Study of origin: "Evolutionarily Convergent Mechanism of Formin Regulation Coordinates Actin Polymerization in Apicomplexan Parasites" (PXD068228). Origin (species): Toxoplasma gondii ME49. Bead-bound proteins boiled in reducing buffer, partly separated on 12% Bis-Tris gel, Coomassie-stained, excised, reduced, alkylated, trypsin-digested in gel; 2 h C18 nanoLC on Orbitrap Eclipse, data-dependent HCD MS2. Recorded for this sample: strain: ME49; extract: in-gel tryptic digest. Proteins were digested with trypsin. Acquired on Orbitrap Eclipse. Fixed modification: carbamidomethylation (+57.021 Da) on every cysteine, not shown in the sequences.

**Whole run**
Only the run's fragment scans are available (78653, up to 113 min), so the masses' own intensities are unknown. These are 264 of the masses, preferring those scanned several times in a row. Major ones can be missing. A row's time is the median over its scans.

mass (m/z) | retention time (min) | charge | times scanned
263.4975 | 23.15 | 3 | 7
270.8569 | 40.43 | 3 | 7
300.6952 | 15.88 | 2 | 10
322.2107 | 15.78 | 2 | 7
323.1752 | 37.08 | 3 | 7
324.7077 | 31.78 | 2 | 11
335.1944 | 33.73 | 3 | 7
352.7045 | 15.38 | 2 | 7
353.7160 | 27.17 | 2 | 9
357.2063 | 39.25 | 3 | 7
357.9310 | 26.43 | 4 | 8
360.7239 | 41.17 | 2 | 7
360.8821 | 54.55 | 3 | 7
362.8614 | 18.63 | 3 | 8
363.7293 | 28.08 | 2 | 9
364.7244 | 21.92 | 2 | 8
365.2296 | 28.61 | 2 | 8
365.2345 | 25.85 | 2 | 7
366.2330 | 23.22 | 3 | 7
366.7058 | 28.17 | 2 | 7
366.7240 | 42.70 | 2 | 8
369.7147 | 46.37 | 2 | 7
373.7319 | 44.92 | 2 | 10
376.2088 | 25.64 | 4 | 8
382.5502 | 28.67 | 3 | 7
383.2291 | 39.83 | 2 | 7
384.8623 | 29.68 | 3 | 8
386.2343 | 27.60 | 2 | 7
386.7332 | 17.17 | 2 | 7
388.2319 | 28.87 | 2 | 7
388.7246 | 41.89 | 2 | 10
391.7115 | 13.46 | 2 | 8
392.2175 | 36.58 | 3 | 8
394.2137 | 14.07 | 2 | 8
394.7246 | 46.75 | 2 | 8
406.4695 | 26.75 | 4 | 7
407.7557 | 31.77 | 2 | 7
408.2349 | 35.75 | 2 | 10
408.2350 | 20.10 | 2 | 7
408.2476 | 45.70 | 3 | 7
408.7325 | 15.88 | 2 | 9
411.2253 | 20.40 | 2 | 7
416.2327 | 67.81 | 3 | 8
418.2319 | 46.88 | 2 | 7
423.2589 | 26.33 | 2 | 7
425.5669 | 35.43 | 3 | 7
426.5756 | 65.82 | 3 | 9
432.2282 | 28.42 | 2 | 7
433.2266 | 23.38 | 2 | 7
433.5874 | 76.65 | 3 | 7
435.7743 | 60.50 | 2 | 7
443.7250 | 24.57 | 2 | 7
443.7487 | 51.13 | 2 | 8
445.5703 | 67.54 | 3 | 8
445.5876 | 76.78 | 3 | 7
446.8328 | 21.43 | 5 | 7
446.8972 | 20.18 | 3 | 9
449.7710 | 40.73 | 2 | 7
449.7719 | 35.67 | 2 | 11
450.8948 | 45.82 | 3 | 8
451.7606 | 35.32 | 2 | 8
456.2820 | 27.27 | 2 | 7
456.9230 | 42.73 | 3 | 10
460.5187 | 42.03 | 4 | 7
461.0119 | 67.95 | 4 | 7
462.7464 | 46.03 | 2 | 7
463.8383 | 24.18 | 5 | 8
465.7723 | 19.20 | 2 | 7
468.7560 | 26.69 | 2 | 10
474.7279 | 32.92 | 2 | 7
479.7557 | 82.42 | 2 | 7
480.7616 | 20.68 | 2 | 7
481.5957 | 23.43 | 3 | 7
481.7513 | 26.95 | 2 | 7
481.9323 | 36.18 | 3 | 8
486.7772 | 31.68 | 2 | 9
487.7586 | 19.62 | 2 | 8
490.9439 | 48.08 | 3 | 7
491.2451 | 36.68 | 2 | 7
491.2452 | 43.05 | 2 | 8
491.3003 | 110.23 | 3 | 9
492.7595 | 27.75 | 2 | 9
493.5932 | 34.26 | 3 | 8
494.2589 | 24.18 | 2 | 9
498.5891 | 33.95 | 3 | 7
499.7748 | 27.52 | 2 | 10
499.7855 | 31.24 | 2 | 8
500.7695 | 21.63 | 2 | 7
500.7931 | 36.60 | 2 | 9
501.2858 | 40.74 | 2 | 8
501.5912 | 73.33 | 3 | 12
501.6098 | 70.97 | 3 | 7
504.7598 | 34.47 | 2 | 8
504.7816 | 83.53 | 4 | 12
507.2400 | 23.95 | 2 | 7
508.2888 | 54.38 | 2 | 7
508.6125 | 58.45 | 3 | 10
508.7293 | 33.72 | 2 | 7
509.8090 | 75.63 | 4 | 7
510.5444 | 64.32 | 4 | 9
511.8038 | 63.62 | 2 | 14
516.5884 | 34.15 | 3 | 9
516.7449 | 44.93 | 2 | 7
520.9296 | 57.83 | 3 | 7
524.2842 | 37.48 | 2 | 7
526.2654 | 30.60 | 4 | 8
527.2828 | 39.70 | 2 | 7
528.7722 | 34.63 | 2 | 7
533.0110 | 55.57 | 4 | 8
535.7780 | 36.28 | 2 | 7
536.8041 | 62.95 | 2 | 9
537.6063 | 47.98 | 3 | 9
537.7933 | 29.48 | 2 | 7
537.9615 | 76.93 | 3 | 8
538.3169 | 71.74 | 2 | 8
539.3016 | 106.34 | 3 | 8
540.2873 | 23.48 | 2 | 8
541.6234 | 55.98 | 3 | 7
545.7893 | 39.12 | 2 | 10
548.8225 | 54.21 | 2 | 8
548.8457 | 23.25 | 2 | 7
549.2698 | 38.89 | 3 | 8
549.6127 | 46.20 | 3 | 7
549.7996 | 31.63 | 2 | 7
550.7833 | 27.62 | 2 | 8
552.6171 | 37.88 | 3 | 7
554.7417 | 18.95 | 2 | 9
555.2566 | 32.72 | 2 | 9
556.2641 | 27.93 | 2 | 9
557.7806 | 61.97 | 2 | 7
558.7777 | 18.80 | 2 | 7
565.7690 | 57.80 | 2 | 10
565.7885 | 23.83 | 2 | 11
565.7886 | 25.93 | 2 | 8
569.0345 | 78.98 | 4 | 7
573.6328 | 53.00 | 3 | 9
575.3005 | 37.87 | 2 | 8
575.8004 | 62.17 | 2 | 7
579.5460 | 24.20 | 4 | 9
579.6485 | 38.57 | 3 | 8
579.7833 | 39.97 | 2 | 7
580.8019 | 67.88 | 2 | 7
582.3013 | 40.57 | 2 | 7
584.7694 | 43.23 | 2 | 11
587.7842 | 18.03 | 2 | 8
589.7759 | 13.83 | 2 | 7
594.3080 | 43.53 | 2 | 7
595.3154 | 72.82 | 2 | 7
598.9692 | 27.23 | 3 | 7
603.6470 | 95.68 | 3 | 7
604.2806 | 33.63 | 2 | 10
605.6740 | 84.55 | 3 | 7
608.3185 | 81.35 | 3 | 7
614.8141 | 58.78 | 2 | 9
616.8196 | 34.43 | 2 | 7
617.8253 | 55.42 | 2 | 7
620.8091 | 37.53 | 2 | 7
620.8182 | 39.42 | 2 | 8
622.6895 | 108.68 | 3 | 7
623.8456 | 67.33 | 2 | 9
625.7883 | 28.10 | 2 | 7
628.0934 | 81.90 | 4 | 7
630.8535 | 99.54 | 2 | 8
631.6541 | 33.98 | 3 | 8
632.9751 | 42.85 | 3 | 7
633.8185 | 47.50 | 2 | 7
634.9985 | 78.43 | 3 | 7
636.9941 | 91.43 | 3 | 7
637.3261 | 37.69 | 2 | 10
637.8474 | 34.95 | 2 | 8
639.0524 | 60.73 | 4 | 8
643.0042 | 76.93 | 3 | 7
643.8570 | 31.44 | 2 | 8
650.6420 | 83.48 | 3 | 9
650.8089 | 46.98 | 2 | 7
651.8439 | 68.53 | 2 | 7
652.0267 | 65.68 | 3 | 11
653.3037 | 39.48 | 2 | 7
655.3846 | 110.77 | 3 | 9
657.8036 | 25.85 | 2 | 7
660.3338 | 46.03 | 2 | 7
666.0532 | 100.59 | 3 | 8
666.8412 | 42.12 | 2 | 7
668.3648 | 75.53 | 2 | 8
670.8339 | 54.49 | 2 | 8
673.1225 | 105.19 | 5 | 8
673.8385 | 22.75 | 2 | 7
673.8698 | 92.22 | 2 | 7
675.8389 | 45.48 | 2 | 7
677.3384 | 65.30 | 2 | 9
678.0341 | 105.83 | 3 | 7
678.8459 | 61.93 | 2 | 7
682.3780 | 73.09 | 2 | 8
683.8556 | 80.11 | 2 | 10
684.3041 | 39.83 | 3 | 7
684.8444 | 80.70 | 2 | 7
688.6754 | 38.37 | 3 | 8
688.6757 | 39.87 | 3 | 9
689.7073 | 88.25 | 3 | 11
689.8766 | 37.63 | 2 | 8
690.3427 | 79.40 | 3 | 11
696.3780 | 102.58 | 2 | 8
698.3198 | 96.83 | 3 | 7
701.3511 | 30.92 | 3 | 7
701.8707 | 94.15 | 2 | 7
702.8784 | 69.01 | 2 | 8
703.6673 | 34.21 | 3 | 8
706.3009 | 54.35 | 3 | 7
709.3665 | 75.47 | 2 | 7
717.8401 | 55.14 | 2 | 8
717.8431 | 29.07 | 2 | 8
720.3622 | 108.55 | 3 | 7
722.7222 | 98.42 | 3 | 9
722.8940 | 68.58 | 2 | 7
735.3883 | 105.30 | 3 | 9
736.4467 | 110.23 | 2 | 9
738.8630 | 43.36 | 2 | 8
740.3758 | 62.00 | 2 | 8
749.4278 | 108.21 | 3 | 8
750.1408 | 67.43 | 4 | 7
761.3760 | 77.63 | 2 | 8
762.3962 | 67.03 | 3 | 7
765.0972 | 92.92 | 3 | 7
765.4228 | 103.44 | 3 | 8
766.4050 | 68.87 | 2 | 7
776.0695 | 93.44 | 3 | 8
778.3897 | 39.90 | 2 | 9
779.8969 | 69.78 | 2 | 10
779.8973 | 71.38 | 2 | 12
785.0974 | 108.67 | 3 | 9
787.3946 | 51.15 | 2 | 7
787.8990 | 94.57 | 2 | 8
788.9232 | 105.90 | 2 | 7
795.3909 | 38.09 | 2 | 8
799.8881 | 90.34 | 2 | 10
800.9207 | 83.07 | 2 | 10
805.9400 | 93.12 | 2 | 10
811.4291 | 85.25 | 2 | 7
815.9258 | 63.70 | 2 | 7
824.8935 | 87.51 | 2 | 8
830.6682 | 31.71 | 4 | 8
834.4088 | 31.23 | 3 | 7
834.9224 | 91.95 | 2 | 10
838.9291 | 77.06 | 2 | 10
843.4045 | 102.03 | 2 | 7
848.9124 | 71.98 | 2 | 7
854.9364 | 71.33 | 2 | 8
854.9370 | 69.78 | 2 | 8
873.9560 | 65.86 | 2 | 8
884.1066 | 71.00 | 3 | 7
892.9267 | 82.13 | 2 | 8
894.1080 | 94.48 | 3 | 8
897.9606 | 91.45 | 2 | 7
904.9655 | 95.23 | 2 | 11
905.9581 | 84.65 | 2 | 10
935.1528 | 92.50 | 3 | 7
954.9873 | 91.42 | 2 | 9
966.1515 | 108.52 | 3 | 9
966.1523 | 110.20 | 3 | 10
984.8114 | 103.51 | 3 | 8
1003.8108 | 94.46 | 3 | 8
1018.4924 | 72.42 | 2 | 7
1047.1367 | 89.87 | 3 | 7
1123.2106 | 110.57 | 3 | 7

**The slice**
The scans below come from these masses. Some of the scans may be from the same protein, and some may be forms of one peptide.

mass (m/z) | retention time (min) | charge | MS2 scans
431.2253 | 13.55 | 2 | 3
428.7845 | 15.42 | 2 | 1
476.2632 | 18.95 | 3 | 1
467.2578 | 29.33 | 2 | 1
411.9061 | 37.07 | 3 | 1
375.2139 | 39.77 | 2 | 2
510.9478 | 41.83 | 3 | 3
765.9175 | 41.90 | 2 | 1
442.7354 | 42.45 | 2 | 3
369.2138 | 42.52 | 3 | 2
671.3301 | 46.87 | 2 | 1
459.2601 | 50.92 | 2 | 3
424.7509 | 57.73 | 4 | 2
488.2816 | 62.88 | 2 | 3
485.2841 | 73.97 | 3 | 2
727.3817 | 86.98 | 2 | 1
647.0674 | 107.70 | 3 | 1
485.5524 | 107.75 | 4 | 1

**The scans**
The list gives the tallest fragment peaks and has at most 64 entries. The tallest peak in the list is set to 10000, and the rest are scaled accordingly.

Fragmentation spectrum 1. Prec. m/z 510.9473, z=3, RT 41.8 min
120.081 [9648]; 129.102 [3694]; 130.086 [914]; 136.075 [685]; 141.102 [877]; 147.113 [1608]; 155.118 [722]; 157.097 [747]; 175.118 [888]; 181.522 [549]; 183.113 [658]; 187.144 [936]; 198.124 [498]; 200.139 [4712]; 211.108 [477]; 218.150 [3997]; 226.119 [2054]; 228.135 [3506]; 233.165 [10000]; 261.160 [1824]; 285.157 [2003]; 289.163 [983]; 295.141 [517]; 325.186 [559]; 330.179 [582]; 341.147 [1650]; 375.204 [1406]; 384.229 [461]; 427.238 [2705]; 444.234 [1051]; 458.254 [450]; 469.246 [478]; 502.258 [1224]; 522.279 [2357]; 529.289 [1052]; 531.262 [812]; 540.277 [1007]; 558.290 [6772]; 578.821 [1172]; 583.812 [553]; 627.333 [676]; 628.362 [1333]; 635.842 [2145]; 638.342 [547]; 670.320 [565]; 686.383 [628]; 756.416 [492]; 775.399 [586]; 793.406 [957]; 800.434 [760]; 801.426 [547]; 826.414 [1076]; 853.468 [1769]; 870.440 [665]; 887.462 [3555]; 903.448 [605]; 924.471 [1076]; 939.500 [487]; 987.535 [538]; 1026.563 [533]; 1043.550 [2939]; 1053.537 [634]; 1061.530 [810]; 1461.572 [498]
Peptide: FINLGVSNKPGADAK
Posterior probability: 0.99
Lower-ranked matches: none close
Source protein: Myosin-D (Q9XYF6)
Peak annotations: a(2) (233.165), immonium F (120.081), y(6) (558.290), y(2)-18 (200.139), y(2) (218.150), y(1)-18 (129.102), y(9) (887.462), internal IN (228.135), y(11) (1043.550), y(11)^2 (522.279), y(13)^2 (635.842), internal PGA (226.119), internal NLG (285.157), b(2) (261.160), internal PGAD (341.147), y(1) (147.113), b(3) (375.204), y(12)^2 (578.821), y(9)^2 (444.234), y(6)-18 (540.277), y(1)-17 (130.086), y(8) (800.434), internal GV (157.097), y(13)-17^2 (627.333), y(9)-17 (870.440), y(7) (686.383), internal SNK (330.179)

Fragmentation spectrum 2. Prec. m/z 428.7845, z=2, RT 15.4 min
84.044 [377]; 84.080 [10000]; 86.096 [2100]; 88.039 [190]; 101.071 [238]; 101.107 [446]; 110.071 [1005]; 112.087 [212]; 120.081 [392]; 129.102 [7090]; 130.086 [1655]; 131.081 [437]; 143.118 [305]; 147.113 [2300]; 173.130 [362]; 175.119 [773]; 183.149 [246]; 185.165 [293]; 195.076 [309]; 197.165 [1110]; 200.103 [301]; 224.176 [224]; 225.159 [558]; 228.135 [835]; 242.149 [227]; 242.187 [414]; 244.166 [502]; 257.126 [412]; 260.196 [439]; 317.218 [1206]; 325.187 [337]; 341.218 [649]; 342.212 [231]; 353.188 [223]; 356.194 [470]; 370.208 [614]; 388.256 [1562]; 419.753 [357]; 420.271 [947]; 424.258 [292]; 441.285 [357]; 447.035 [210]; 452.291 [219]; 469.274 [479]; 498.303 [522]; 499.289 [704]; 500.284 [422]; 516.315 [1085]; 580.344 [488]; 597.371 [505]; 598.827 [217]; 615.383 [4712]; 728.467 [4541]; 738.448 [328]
Peptide: KLVQAGIK
Posterior probability: 0.99
Lower-ranked matches: none close
Source protein: Myosin-D (Q9XYF6)
Peak annotations: immonium K-17 (84.080), y(1)-18 (129.102), y(6) (615.383), y(7) (728.467), y(1) (147.113), immonium L/I (86.096), y(1)-17 (130.086), y(4) (388.256), y(3) (317.218), y(5) (516.315), parent-17^2 (420.271), internal VQ (228.135), y(5)-17 (499.289), internal LVQ (341.218), internal QAGI (370.208), b(2)-17 (225.159), b(6) (597.371), b(6)-17 (580.344), internal VQAG (356.194), a(1) (101.107), y(2) (260.196), b(2) (242.187), internal QAG (257.126), immonium Q-17 (84.044), internal QA (200.103), immonium Q (101.071), internal AGI (242.149), b(2)-18 (224.176), b(4)-17 (452.291)

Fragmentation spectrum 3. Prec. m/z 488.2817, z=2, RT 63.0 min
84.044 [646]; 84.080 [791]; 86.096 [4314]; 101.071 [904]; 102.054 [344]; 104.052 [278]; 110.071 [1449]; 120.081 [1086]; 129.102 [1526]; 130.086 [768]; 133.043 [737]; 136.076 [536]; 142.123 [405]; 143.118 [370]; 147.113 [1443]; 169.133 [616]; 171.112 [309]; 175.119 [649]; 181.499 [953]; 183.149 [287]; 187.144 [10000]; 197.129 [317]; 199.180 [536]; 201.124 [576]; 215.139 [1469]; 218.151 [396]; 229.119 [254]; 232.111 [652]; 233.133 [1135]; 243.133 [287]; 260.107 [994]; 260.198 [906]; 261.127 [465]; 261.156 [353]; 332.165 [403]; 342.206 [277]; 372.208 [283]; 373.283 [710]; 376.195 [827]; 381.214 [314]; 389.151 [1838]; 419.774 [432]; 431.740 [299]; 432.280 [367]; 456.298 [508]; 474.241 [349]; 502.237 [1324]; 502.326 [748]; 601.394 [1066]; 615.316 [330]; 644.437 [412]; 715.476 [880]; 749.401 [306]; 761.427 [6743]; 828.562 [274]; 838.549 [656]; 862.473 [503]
Peptide: TICVELLK
Posterior probability: 0.99
Lower-ranked matches: none close
Source protein: Myosin-D (Q9XYF6)
Peak annotations: a(2) (187.144), y(6) (761.427), immonium L/I (86.096), internal CVE (389.151), y(1)-18 (129.102), b(2) (215.139), y(1) (147.113), internal ICVE (502.237), y(5) (601.394), internal CV (260.107), y(2) (260.198), immonium K-17 (84.080), y(1)-17 (130.086), y(4) (502.326), immonium C(cam) (133.043), y(3) (373.283), internal CV-28 (232.111), immonium E-18 (84.044), internal VE-28 (201.124), b(4) (474.241), immonium E (102.054), b(2)-18 (197.129), y(6)^2 (381.214), internal EL (243.133), y(6)-18^2 (372.208), internal VEL (342.206), internal VE (229.119)

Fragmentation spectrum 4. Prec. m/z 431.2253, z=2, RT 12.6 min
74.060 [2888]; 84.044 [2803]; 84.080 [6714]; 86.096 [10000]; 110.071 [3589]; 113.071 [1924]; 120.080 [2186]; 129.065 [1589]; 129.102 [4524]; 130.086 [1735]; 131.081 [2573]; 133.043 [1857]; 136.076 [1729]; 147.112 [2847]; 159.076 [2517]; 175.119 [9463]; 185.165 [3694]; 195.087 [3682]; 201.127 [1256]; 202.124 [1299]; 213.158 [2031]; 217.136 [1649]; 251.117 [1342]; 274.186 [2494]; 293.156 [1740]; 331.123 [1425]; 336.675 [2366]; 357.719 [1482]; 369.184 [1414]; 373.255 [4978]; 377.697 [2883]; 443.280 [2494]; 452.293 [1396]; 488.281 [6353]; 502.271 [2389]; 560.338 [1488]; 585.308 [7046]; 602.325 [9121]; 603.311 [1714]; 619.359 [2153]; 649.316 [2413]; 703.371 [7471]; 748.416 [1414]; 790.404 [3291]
Peptide: ASTNDVVR
Posterior probability: 0.99
Lower-ranked matches: none close
Source protein: Myosin-D (Q9XYF6)
Peak annotations: y(1) (175.119), y(5) (602.325), y(6) (703.371), y(4) (488.281), y(3) (373.255), y(7) (790.404), immonium T (74.060), a(2) (131.081), b(2) (159.076), y(2) (274.186), internal TND (331.123)

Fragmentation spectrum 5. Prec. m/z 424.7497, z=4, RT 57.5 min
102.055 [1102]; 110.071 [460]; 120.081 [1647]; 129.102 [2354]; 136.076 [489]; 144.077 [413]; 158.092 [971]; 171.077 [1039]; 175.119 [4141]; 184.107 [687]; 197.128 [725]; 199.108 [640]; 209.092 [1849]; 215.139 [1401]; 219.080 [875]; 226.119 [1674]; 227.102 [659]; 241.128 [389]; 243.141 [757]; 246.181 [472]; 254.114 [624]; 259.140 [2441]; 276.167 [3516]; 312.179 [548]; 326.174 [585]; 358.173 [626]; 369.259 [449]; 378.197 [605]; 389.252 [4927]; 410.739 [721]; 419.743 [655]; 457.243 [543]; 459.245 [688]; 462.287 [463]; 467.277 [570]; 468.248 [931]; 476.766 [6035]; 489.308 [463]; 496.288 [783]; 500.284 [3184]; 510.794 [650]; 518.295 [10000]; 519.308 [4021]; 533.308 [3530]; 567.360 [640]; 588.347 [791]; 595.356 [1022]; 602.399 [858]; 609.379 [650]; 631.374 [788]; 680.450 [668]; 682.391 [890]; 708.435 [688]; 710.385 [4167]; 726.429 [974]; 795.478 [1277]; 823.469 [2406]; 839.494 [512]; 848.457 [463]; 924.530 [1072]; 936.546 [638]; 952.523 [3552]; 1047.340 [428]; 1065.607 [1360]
Peptide: NKDVLRPEIIEITR
Posterior probability: 0.98
Lower-ranked matches: none close
Source protein: Myosin-D (Q9XYF6)
Peak annotations: y(4) (518.295), b(8)^2 (476.766), y(3) (389.252), y(1) (175.119), b(8) (952.523), b(9)^2 (533.308), y(2) (276.167), y(4)-18 (500.284), y(2)-17 (259.140), internal PE-18 (209.092), b(2)-17 (226.119), internal IT (215.139), b(9) (1065.607), immonium E (102.055), a(8) (924.530), b(3)-17^2 (171.077), b(6) (726.429), y(1)-17 (158.092), b(8)-17^2 (468.248), y(5) (631.374), internal LRPE (496.288), internal IT-18 (197.128), internal PE (227.102), internal PE-28 (199.108), b(3) (358.173), b(4) (457.243), internal VLR (369.259)

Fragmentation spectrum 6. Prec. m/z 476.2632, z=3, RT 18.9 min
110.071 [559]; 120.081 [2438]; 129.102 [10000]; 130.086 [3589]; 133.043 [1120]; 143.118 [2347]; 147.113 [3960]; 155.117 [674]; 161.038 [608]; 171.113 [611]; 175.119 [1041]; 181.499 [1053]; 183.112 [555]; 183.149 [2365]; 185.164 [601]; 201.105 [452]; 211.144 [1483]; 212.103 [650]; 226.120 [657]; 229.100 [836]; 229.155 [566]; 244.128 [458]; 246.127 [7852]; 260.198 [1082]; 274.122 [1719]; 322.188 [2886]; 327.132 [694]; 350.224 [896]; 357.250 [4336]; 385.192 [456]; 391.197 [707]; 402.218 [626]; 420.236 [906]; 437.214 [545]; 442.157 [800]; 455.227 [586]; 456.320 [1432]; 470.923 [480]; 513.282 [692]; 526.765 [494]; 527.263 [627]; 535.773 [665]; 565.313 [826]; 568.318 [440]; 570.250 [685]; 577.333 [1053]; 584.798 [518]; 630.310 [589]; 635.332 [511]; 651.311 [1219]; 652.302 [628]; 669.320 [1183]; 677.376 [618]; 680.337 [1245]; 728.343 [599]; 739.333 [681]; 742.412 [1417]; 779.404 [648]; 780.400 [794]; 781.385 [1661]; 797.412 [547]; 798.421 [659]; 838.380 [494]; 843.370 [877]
Peptide: CIKPNDDKVPLK
Posterior probability: 0.99
Lower-ranked matches: none close
Source protein: Myosin-D (Q9XYF6)
Peak annotations: y(1)-18 (129.102), a(2) (246.127), y(3) (357.250), y(1) (147.113), y(1)-17 (130.086), b(2) (274.122), y(4) (456.320), internal PNDDKV (669.320), a(1) (133.043), y(2) (260.198), y(10)^2 (577.333), y(6)^2 (350.224), b(7) (843.370), internal PNDD (442.157), internal PND (327.132), y(9)^2 (513.282), internal PNDDK (570.250), b(9)^2 (535.773), b(9)-18^2 13C (527.263), b(3) (402.218), b(6) (728.343), internal KPND (455.227), b(9)-18^2 (526.765), b(3)-17 (385.192)

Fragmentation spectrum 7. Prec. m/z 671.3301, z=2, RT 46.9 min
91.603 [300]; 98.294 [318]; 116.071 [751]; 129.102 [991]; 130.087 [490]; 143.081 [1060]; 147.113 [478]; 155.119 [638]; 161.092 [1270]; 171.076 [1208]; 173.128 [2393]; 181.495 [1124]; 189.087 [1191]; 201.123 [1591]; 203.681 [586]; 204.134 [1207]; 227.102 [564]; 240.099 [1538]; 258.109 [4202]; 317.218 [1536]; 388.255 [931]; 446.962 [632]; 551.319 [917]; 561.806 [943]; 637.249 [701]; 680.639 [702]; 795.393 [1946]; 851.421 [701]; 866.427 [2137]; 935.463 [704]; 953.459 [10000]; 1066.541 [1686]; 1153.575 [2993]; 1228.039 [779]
Peptide: STSISADEYALGK
Posterior probability: 0.99
Lower-ranked matches: none close
Source protein: Myosin-D (Q9XYF6)
Peak annotations: y(9) (953.459), b(3)-18 (258.109), y(11) (1153.575), internal SI-28 (173.128), y(8) (866.427), y(7) (795.393), y(10) (1066.541), internal SI (201.123), y(3) (317.218), a(2) (161.092), b(2)-18 (171.076), y(2) (204.134), b(2) (189.087), y(1)-18 (129.102), y(4) (388.255), y(5) (551.319), y(1)-17 (130.087), y(1) (147.113)

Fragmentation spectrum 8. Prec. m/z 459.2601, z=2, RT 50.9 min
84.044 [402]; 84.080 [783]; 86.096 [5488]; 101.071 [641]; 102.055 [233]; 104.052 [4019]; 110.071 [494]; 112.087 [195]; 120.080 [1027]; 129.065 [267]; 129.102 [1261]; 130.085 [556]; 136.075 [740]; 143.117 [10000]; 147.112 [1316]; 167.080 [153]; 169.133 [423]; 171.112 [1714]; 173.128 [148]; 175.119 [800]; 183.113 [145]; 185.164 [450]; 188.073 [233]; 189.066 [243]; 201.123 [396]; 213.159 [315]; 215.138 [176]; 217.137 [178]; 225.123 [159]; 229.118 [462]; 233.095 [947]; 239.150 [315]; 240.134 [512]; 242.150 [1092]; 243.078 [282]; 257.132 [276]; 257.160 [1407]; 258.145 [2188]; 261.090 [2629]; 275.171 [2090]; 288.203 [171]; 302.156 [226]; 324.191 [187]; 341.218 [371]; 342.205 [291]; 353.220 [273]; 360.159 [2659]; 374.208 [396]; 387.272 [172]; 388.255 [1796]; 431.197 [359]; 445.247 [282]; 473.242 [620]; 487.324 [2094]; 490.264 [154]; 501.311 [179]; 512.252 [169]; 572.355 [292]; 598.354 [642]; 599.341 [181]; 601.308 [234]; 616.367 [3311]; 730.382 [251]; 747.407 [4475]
Peptide: GLMEVIQK
Posterior probability: 0.99
Lower-ranked matches: none close
Source protein: Myosin-D (Q9XYF6)
Peak annotations: a(2) (143.117), immonium L/I (86.096), y(6) (747.407), immonium M (104.052), y(5) (616.367), internal MEV (360.159), internal ME (261.090), y(2)-17 (258.145), y(4) (487.324), y(2) (275.171), y(3) (388.255), b(2) (171.112), y(2)-18 (257.160), y(1) (147.112), y(1)-18 (129.102), internal IQ (242.150), internal ME-28 (233.095), immonium K-17 (84.080), y(5)-18 (598.354), immonium Q (101.071), internal LMEV (473.242), y(1)-17 (130.085), internal EV (229.118), internal VI-28 (185.164), immonium E-18 (84.044), y(6)^2 (374.208), internal EV-28 (201.123), internal VIQ (341.218), b(4) (431.197), internal VI (213.159), internal EVI (342.205), internal ME-18 (243.078), y(6)-17 (730.382), immonium E (102.055), b(3) (302.156), internal EVI-18 (324.191), y(5)-17 (599.341), b(5)-18 (512.252)

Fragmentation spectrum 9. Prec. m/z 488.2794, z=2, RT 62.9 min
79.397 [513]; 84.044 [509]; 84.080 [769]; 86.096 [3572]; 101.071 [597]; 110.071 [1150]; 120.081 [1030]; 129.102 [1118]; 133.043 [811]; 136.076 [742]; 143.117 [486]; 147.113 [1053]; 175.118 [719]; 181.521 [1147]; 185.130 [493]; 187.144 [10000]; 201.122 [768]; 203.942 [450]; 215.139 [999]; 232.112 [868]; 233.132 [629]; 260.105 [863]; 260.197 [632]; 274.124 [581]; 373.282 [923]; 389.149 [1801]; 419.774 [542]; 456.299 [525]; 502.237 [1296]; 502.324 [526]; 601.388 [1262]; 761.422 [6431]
The same precursor as scan 3 and at about the same time. The peaks in common include that scan's b(2), y(1), y(2), y(3), y(4), y(5) and y(6).
Peptide: TICVELLK
Posterior probability: 0.99
Lower-ranked matches: none close
Source protein: Myosin-D (Q9XYF6)
Peak annotations: a(2) (187.144), y(6) (761.422), immonium L/I (86.096), internal CVE (389.149), internal ICVE (502.237), y(5) (601.388), y(1)-18 (129.102), y(1) (147.113), b(2) (215.139), y(3) (373.282), internal CV-28 (232.112), internal CV (260.105), immonium C(cam) (133.043), immonium K-17 (84.080), y(2) (260.197), internal IC (274.124), y(4) (502.324), immonium E-18 (84.044)

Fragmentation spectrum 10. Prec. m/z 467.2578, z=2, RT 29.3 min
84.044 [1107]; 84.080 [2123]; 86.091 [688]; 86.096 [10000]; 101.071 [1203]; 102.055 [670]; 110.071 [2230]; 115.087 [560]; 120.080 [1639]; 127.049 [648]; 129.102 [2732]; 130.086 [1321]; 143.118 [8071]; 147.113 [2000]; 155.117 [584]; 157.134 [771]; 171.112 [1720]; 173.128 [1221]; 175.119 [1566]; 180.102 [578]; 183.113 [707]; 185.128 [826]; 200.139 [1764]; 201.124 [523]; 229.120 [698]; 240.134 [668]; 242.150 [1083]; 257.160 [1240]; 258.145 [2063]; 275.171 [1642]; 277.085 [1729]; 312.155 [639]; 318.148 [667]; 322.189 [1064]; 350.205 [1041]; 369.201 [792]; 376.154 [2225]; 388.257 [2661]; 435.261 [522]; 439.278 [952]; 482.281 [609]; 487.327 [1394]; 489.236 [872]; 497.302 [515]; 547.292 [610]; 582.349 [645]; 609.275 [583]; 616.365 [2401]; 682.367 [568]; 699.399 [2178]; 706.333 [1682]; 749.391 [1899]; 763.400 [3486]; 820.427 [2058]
Compared with scan 8, this peptide measures about 16.00 Da heavier. The peaks in common include scan 8's b(2), y(1), y(2), y(3), y(4) and y(5). Moved by the same mass: scan 8's b(3) to 318.148, y(6) to 763.400.
Peptide: GLM(ox)EVIQK
Posterior probability: 0.99
Lower-ranked matches: none close
Source protein: Myosin-D (Q9XYF6)
Peak annotations: immonium L/I (86.096), a(2) (143.118), y(6) (763.400), y(1)-18 (129.102), y(3) (388.257), y(5) (616.365), internal M(ox)EV (376.154), y(6)-64 (699.399), immonium K-17 (84.080), y(2)-17 (258.145), y(1) (147.113), internal M(ox)E (277.085), b(2) (171.112), y(2) (275.171), y(4) (487.327), y(1)-17 (130.086), y(2)-18 (257.160), immonium Q (101.071), immonium E-18 (84.044), internal IQ (242.150), internal LM(ox)EV (489.236), internal EV (229.120), immonium E (102.055), b(3) (318.148), internal EV-28 (201.124)

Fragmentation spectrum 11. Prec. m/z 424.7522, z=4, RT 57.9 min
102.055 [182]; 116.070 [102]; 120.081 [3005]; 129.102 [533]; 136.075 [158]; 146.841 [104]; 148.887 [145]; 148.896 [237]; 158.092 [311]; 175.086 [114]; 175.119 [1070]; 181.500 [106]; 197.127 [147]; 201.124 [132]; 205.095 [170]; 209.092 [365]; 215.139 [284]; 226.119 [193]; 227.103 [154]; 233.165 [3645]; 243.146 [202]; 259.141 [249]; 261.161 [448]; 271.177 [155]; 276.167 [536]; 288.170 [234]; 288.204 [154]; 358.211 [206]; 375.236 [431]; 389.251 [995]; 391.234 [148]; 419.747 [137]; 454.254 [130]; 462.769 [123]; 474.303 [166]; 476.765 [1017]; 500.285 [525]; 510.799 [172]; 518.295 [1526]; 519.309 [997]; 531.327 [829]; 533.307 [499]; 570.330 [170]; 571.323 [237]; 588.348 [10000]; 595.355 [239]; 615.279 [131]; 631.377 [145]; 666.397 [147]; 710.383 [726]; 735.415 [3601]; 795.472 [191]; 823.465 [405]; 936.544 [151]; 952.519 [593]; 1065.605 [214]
Same precursor as scan 5 and at about the same time. Shared peaks include that scan's b(8)^2, b(9), b(9)^2, y(1), y(2), y(3), y(4) and y(5).
Peptide: NKDVLRPEIIEITR
Posterior probability: 0.90
Lower-ranked matches: none close
Source protein: Myosin-D (Q9XYF6)
Peak annotations: y(4) (518.295), y(1) (175.119), b(8)^2 (476.765), y(3) (389.251), b(8) (952.519), y(2) (276.167), y(4)-18 (500.285), b(9)^2 (533.307), y(1)-17 (158.092), y(2)-17 (259.141), b(9) (1065.605), b(2) (243.146), b(2)-17 (226.119), immonium E (102.055), b(5) (570.330), y(5) (631.377)

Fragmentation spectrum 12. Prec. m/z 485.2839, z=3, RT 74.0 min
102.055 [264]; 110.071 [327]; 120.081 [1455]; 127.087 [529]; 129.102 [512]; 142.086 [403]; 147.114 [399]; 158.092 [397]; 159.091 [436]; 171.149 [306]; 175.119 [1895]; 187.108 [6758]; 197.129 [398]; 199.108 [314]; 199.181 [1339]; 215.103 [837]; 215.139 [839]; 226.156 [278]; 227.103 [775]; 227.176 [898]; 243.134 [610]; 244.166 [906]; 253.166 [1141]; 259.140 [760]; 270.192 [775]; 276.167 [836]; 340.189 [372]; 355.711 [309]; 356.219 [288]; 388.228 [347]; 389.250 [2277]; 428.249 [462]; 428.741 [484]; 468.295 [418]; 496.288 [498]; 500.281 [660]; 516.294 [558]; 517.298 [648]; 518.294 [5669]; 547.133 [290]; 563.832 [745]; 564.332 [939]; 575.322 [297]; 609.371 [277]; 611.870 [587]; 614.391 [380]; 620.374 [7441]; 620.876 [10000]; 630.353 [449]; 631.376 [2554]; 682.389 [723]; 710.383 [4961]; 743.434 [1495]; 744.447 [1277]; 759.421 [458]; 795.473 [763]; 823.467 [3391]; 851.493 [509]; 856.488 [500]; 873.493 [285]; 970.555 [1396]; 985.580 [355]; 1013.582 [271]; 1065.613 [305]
Relative to scan 5, the neutral mass is about 242.14 Da lighter. Shared peaks include scan 5's y(1), y(2), y(3), y(4) and y(5). Moved by the same mass: that scan's b(4) to 215.103 (b(2) here), b(8) to 710.383 (b(6) here), b(9) to 823.467 (b(7) here).
Peptide: DVLRPEIIEITR
Posterior probability: 0.99
Lower-ranked matches: none close
Source protein: Myosin-D (Q9XYF6)
Peak annotations: y(10)^2 13C (620.876), y(10)^2 (620.374), a(2) (187.108), y(4) (518.294), b(6) (710.383), b(7) (823.467), y(5) (631.376), y(3) (389.250), y(1) (175.119), y(8) (970.555), internal II-28 (199.181), y(9)^2 13C (564.332), internal II (227.176), internal IT (215.139), b(2) (215.103), y(2) (276.167), internal PE (227.103), internal LR (270.192), a(7) (795.473), y(2)-17 (259.140), y(9)^2 (563.832), a(6) (682.389), y(4)-18 (500.281), internal EI (243.134), internal LRPE (496.288), y(7)-17^2 (428.741), y(7)-18^2 (428.249), internal IT-18 (197.129), y(1)-17 (158.092), internal PEI (340.189), internal PE-28 (199.108), internal EII (356.219), immonium E (102.055)

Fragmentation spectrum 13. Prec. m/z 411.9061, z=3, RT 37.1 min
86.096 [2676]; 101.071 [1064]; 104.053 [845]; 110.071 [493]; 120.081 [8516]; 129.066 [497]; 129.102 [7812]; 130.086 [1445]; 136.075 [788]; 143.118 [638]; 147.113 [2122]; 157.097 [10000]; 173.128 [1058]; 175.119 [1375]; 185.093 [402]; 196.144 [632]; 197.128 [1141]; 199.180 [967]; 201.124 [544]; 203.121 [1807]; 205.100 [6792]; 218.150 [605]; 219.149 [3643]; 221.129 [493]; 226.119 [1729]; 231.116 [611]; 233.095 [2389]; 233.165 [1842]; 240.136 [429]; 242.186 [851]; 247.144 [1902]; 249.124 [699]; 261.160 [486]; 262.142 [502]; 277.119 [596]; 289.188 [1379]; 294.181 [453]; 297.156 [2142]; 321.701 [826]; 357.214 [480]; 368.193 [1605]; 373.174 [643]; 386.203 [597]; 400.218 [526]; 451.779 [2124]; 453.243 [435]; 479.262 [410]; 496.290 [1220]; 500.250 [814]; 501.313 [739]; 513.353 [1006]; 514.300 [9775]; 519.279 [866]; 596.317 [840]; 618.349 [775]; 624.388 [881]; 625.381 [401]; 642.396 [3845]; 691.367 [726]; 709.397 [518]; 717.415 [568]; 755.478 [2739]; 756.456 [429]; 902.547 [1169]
Peptide: TMVFLKPQAAK
Posterior probability: 0.99
Lower-ranked matches: none close
Source protein: Myosin-D (Q9XYF6)
Peak annotations: y(5) (514.300), immonium F (120.081), y(1)-18 (129.102), a(2) (205.100), y(6) (642.396), internal VF-28 (219.149), y(7) (755.478), immonium L/I (86.096), b(2) (233.095), internal PQA (297.156), y(8)^2 (451.779), y(1) (147.113), internal VF (247.144), internal FL-28 (233.165), internal MV-28 (203.121), internal PQ (226.119), internal PQAA (368.193), y(1)-17 (130.086), y(3) (289.188), y(8) (902.547), immonium Q (101.071), internal LK (242.186), immonium M (104.053), y(6)^2 (321.701), y(9)^2 (501.313), internal MV (231.116), y(2) (218.150), y(2)-17 (201.124), y(4)-17 (400.218), internal FL (261.160)

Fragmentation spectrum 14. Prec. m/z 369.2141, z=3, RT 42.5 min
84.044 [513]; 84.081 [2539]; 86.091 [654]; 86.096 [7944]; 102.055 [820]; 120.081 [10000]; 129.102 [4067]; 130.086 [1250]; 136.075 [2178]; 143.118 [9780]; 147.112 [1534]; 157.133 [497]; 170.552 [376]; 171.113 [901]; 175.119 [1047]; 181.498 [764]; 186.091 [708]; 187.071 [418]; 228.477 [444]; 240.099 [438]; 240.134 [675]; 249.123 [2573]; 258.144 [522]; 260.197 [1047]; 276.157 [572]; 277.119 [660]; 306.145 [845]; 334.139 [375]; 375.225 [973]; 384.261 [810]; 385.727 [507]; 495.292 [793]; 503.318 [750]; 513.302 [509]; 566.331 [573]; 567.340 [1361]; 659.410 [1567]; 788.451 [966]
Peptide: GLFEGVKVEK
Posterior probability: 0.99
Lower-ranked matches: none close
Source protein: Myosin-D (Q9XYF6)
Peak annotations: immonium F (120.081), a(2) (143.118), immonium L/I (86.096), y(1)-18 (129.102), internal FE-28 (249.123), immonium K-17 (84.081), y(6) (659.410), y(1) (147.112), y(1)-17 (130.086), y(3) (375.225), y(7) (788.451), b(2) (171.113), immonium E (102.055), internal GVKV (384.261), y(4) (503.318), internal FE (277.119), y(2) (276.157), y(2)-18 (258.144), immonium E-18 (84.044), y(7)-18^2 (385.727), internal EG (187.071), internal FEG (334.139)

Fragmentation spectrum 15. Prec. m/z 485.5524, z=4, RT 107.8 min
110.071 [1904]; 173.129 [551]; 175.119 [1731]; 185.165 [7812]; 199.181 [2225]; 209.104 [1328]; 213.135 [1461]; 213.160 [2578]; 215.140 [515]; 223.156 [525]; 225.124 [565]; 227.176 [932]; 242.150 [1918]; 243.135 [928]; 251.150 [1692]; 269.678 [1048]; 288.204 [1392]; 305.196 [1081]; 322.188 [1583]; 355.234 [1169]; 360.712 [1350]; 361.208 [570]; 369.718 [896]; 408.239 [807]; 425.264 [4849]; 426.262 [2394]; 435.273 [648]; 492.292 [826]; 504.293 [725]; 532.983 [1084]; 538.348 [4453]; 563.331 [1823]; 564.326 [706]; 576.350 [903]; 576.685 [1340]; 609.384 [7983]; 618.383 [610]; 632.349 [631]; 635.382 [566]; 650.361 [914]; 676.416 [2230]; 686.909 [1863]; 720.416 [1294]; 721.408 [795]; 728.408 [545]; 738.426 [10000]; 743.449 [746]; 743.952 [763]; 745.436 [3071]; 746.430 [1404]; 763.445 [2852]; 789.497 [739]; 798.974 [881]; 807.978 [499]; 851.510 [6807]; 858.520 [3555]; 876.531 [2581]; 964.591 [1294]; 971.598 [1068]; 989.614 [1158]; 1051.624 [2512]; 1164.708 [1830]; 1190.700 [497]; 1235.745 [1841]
Peptide: VLIQLHALSILEALHLR
Posterior probability: 0.99
Lower-ranked matches: none close
Source protein: Myosin-D (Q9XYF6)
Peak annotations: y(6) (738.426), y(5) (609.384), a(2) (185.165), y(7) (851.510), y(3) (425.264), y(4) (538.348), b(2) (213.160), y(9) (1051.624), y(7)^2 (426.262), internal LI-28 (199.181), internal IQ (242.150), immonium H (110.071), y(12)^2 (686.909), y(11) (1235.745), y(10) (1164.708), y(1) (175.119), internal LH (251.150), internal LHA (322.188), y(3)^2 (213.135), y(2) (288.204), y(6)-18^2 (360.712), y(15)^3 13C (576.685), internal HA (209.104), y(6)-18 (720.416), y(8) (964.591), internal LIQ (355.234), y(5)^2 (305.196), y(4)^2 (269.678), internal LI (227.176), internal LE (243.135), y(15)^3 (576.350), y(6)^2 (369.718), internal IQLH (492.292), y(3)-17 (408.239), y(13)^2 13C (743.952), y(13)^2 (743.449), internal LHAL (435.273), y(11)^2 (618.383), y(6)-17^2 (361.208), internal LE-18 (225.124), internal LH-28 (223.156), internal LE-28 (215.140)

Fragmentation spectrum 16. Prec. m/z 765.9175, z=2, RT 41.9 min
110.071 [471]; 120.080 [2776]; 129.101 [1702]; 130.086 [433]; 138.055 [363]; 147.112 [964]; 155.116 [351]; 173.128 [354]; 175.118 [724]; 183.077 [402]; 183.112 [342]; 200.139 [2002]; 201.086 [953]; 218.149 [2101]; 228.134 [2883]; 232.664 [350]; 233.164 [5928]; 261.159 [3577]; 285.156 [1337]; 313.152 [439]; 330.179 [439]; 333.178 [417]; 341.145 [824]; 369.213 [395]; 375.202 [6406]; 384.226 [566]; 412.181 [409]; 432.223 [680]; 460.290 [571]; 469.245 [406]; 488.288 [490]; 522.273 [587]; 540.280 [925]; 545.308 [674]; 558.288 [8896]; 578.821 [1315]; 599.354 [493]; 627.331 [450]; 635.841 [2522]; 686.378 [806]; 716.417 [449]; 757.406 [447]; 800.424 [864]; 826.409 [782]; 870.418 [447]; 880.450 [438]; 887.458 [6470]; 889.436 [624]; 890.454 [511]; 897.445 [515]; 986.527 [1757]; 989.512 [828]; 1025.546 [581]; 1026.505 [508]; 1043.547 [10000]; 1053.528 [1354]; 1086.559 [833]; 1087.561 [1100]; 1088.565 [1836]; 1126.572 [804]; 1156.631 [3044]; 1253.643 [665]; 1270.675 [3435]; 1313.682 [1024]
Same neutral mass as scan 1, at another charge and at about the same time. Shared peaks include that scan's y(6), y(7), y(8), y(9), y(11), y(11)^2, y(12)^2 and y(13)^2.
Peptide: FINLGVSNKPGADAK
Posterior probability: 0.99
Lower-ranked matches: none close
Source protein: Myosin-D (Q9XYF6)
Peak annotations: y(11) (1043.547), y(6) (558.288), y(9) (887.458), b(3) (375.202), a(2) (233.164), b(2) (261.159), y(13) (1270.675), y(12) (1156.631), internal IN (228.134), immonium F (120.080), y(13)^2 (635.841), y(2) (218.149), y(2)-18 (200.139), y(10) (986.527), y(1)-18 (129.101), internal NLG (285.156), y(12)^2 (578.821), b(13) (1313.682), y(1) (147.112), y(6)-18 (540.280), y(8) (800.424), internal PGAD (341.145), y(7) (686.378), b(5) (545.308), y(13)-17 (1253.643), y(11)^2 (522.273), y(11)-18 (1025.546), a(4) (460.290), internal NLGV (384.226), b(4) (488.288), y(13)-17^2 (627.331), parent-17^2 (757.406), internal SNK (330.179), y(1)-17 (130.086), y(3) (333.178), internal PGADA (412.181)

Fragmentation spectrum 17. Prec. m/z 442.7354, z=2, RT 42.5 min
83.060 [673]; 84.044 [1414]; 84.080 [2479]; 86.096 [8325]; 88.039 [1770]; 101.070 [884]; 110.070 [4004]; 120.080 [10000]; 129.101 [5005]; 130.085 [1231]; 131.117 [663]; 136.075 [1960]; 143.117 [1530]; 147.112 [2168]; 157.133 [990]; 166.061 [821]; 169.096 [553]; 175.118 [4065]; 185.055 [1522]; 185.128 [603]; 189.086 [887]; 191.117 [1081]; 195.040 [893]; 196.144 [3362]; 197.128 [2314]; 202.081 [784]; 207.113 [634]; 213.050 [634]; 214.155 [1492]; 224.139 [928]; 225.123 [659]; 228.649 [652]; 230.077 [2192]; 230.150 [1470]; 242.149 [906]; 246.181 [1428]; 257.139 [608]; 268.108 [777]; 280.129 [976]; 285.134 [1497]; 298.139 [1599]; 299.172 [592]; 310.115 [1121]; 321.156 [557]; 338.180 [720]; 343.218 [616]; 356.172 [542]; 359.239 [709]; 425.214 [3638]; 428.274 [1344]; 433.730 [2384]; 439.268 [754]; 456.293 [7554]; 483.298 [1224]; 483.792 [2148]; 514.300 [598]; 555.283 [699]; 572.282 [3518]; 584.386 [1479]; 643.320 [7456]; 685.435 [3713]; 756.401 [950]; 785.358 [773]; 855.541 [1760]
Peptide: QLAFSYR
Posterior probability: 0.99
Lower-ranked matches: none close
Source protein: Myosin-D (Q9XYF6)
Peak annotations: immonium F (120.080), immonium L/I (86.096), y(5) (643.320), y(1) (175.118), y(3) (425.214), y(4) (572.282), parent-18^2 (433.730), immonium Y (136.075), a(2) (214.155), immonium Q-17 (84.044), y(6) (756.401), b(2)-18 (224.139), b(2) (242.149), a(1) (101.070), y(2) (338.180), b(2)-17 (225.123), y(2)-17 (321.156)

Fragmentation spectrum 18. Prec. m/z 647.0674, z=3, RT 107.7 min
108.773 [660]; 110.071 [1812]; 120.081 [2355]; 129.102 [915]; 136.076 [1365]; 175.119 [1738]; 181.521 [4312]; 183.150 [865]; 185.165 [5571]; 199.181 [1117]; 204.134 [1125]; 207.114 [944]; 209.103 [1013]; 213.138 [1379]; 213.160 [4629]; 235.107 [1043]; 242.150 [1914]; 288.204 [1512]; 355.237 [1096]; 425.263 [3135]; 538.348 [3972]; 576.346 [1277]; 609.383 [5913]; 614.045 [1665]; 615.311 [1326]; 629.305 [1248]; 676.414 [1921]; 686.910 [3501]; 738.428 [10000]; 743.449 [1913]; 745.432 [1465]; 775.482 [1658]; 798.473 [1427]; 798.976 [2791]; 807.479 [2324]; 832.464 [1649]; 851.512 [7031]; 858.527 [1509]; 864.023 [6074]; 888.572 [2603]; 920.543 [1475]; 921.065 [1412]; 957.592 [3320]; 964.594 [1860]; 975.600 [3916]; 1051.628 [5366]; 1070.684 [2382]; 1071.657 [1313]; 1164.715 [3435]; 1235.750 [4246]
Same neutral mass as scan 15, at another charge and at about the same time. The peaks in common include scan 15's y(7), y(8), y(9), y(10), y(11), y(12)^2, y(13)^2 and y(15)^3.
Peptide: VLIQLHALSILEALHLR
Posterior probability: 0.99
Lower-ranked matches: none close
Source protein: Myosin-D (Q9XYF6)
Peak annotations: y(6) (738.428), y(7) (851.512), y(15)^2 (864.023), y(5) (609.383), a(2) (185.165), y(9) (1051.628), b(2) (213.160), y(11) (1235.750), y(4) (538.348), b(9) (975.600), y(12)^2 (686.910), y(10) (1164.715), b(9)-18 (957.592), y(3) (425.263), b(8) (888.572), b(10)-18 (1070.684), y(14)^2 (807.479), internal IQ (242.150), y(13)^2 (743.449), y(8) (964.594), immonium H (110.071), y(1) (175.119), y(16)^3 (614.045), b(7) (775.482), y(2) (288.204), y(14)-18^2 (798.473), y(3)^2 (213.138), b(10)-17 (1071.657), y(15)^3 (576.346), internal LIQ (355.237), internal HA (209.103)

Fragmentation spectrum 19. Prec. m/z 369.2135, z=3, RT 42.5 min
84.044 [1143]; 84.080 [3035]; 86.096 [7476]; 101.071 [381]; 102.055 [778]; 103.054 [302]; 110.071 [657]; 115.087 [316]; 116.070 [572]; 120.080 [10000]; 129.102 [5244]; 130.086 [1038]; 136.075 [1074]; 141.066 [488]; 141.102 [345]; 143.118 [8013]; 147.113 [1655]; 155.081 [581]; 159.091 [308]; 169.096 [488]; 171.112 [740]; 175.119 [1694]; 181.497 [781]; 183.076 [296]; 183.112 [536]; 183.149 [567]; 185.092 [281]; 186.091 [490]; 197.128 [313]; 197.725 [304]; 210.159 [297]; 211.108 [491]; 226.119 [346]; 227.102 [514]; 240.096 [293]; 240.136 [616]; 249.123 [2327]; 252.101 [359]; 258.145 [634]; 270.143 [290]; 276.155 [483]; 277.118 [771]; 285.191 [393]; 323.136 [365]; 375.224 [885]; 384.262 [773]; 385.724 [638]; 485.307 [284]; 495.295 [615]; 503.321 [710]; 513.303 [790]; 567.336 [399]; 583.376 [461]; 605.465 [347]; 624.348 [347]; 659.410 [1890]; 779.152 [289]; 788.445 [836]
The same precursor as scan 14 and at about the same time. Shared peaks include that scan's b(2), y(1), y(2), y(3), y(4), y(6) and y(7).
Peptide: GLFEGVKVEK
Posterior probability: 0.99
Lower-ranked matches: none close
Source protein: Myosin-D (Q9XYF6)
Peak annotations: immonium F (120.080), a(2) (143.118), immonium L/I (86.096), y(1)-18 (129.102), immonium K-17 (84.080), internal FE-28 (249.123), y(6) (659.410), y(1) (147.113), immonium E-18 (84.044), y(1)-17 (130.086), y(3) (375.224), y(7) (788.445), immonium E (102.055), internal GVKV (384.262), internal FE (277.118), b(2) (171.112), y(4) (503.321), y(7)-18^2 (385.724), y(2)-18 (258.145), y(2) (276.155), internal GVK (285.191), y(4)-18 (485.307)

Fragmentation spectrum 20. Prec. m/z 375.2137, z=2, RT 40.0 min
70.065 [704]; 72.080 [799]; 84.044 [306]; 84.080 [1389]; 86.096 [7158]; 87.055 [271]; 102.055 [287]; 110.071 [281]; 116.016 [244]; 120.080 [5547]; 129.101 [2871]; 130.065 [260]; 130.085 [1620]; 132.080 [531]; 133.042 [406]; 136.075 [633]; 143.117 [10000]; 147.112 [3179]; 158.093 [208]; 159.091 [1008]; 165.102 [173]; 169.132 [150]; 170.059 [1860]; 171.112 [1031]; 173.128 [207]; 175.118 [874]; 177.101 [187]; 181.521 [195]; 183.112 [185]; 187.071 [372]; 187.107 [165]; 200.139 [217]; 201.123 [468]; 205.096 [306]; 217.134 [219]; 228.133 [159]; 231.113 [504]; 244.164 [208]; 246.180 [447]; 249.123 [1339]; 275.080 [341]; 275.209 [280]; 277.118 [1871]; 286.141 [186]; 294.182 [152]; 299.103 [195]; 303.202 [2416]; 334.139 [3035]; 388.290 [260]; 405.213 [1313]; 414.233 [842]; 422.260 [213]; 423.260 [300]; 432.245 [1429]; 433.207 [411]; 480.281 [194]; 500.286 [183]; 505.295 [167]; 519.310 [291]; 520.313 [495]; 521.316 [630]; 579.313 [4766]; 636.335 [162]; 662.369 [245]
Compared with scan 19, this peptide measures about 356.21 Da lighter. The peaks in common include that scan's b(2) and y(1). Shifted by that mass: scan 19's y(6) to 303.202 (y(3) here), y(7) to 432.245 (y(4) here).
Peptide: GLFEGVK
Posterior probability: 0.98
Lower-ranked matches: none close
Source protein: Myosin-D (Q9XYF6)
Peak annotations: a(2) (143.117), immonium L/I (86.096), immonium F (120.080), y(5) (579.313), y(1) (147.112), internal FEG (334.139), y(1)-18 (129.101), y(3) (303.202), internal FE (277.118), y(1)-17 (130.085), y(4) (432.245), immonium K-17 (84.080), internal FE-28 (249.123), b(2) (171.112), y(4)-18 (414.233), immonium V (72.080), y(2) (246.180), internal FEGV (433.207), internal EG (187.071), immonium E-18 (84.044), immonium E (102.055), internal EGV (286.141)

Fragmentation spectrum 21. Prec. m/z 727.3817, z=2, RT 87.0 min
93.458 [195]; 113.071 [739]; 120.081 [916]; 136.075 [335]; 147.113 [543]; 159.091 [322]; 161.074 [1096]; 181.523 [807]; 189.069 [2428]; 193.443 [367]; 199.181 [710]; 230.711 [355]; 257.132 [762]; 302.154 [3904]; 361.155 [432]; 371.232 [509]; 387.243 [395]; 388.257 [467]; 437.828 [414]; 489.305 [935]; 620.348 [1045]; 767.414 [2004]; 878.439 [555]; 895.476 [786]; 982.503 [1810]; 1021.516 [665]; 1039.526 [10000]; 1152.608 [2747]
Peptide: GMLIGSQFMTQLK
Posterior probability: 0.99
Lower-ranked matches: none close
Source protein: Myosin-D (Q9XYF6)
Peak annotations: y(9) (1039.526), b(3) (302.154), y(10) (1152.608), b(2) (189.069), y(6) (767.414), y(8) (982.503), a(2) (161.074), y(5) (620.348), y(4) (489.305), immonium F (120.081), y(7) (895.476), y(9)-18 (1021.516), y(7)-17 (878.439), y(1) (147.113), y(3)-17 (371.232), y(3) (388.257), internal MTQ (361.155)

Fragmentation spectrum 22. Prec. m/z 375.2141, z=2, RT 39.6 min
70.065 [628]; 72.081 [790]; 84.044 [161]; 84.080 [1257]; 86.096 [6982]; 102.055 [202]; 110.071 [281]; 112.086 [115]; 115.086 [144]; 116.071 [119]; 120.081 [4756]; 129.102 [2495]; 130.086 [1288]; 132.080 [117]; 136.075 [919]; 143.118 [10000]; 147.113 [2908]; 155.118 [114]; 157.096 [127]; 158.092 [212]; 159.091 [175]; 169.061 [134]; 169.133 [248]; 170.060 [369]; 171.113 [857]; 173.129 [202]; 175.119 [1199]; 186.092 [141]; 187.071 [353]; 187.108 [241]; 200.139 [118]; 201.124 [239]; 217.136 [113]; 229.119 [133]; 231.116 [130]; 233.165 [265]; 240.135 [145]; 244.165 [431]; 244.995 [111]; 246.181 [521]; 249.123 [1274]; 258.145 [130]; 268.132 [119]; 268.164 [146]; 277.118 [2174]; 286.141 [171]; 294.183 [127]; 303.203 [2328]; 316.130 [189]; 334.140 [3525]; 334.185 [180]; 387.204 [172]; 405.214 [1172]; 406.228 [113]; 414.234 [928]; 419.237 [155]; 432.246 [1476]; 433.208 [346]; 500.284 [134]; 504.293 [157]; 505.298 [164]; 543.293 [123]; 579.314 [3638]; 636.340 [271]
The same precursor as scan 20 and at about the same time. Recurring here: that scan's b(2), y(1), y(2), y(3), y(4) and y(5).
Peptide: GLFEGVK
Posterior probability: 0.99
Lower-ranked matches: none close
Source protein: Myosin-D (Q9XYF6)
Peak annotations: a(2) (143.118), immonium L/I (86.096), immonium F (120.081), y(5) (579.314), internal FEG (334.140), y(1) (147.113), y(1)-18 (129.102), y(3) (303.203), internal FE (277.118), y(4) (432.246), y(1)-17 (130.086), internal FE-28 (249.123), immonium K-17 (84.080), y(4)-18 (414.234), b(2) (171.113), immonium V (72.081), y(2) (246.181), internal EG (187.071), internal FEGV (433.208), immonium E (102.055), internal FEG-18 (316.130), internal EGV (286.141), immonium E-18 (84.044), internal EG-18 (169.061), internal GV (157.096), internal EGV-18 (268.132)

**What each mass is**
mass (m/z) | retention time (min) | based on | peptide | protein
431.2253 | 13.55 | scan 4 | ASTNDVVR | Myosin-D (Q9XYF6)
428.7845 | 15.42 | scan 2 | KLVQAGIK | Myosin-D (Q9XYF6)
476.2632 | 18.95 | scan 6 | CIKPNDDKVPLK | Myosin-D (Q9XYF6)
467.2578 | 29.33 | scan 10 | GLM(ox)EVIQK | Myosin-D (Q9XYF6)
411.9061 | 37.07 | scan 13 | TMVFLKPQAAK | Myosin-D (Q9XYF6)
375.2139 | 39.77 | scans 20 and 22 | GLFEGVK | Myosin-D (Q9XYF6)
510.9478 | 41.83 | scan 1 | FINLGVSNKPGADAK | Myosin-D (Q9XYF6)
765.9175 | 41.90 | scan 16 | FINLGVSNKPGADAK | Myosin-D (Q9XYF6)
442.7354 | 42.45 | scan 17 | QLAFSYR | Myosin-D (Q9XYF6)
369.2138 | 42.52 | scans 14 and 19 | GLFEGVKVEK | Myosin-D (Q9XYF6)
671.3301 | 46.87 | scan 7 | STSISADEYALGK | Myosin-D (Q9XYF6)
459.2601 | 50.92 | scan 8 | GLMEVIQK | Myosin-D (Q9XYF6)
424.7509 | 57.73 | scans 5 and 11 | NKDVLRPEIIEITR | Myosin-D (Q9XYF6)
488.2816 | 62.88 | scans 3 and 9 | TICVELLK | Myosin-D (Q9XYF6)
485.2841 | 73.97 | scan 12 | DVLRPEIIEITR | Myosin-D (Q9XYF6)
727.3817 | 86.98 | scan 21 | GMLIGSQFMTQLK | Myosin-D (Q9XYF6)
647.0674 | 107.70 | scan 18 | VLIQLHALSILEALHLR | Myosin-D (Q9XYF6)
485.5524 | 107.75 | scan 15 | VLIQLHALSILEALHLR | Myosin-D (Q9XYF6)

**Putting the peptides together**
- Scans 1, 2, 3, 4, 5, 6, 7, 8, 9, 10, 11, 12, 13, 14, 15, 16, 17, 18, 19, 20, 21 and 22: 15 peptides of Myosin-D (Q9XYF6). These scans cover residues 600-631, 637-657, 665-676, 682-705, 717-763 and 813-820 of its 822 residues.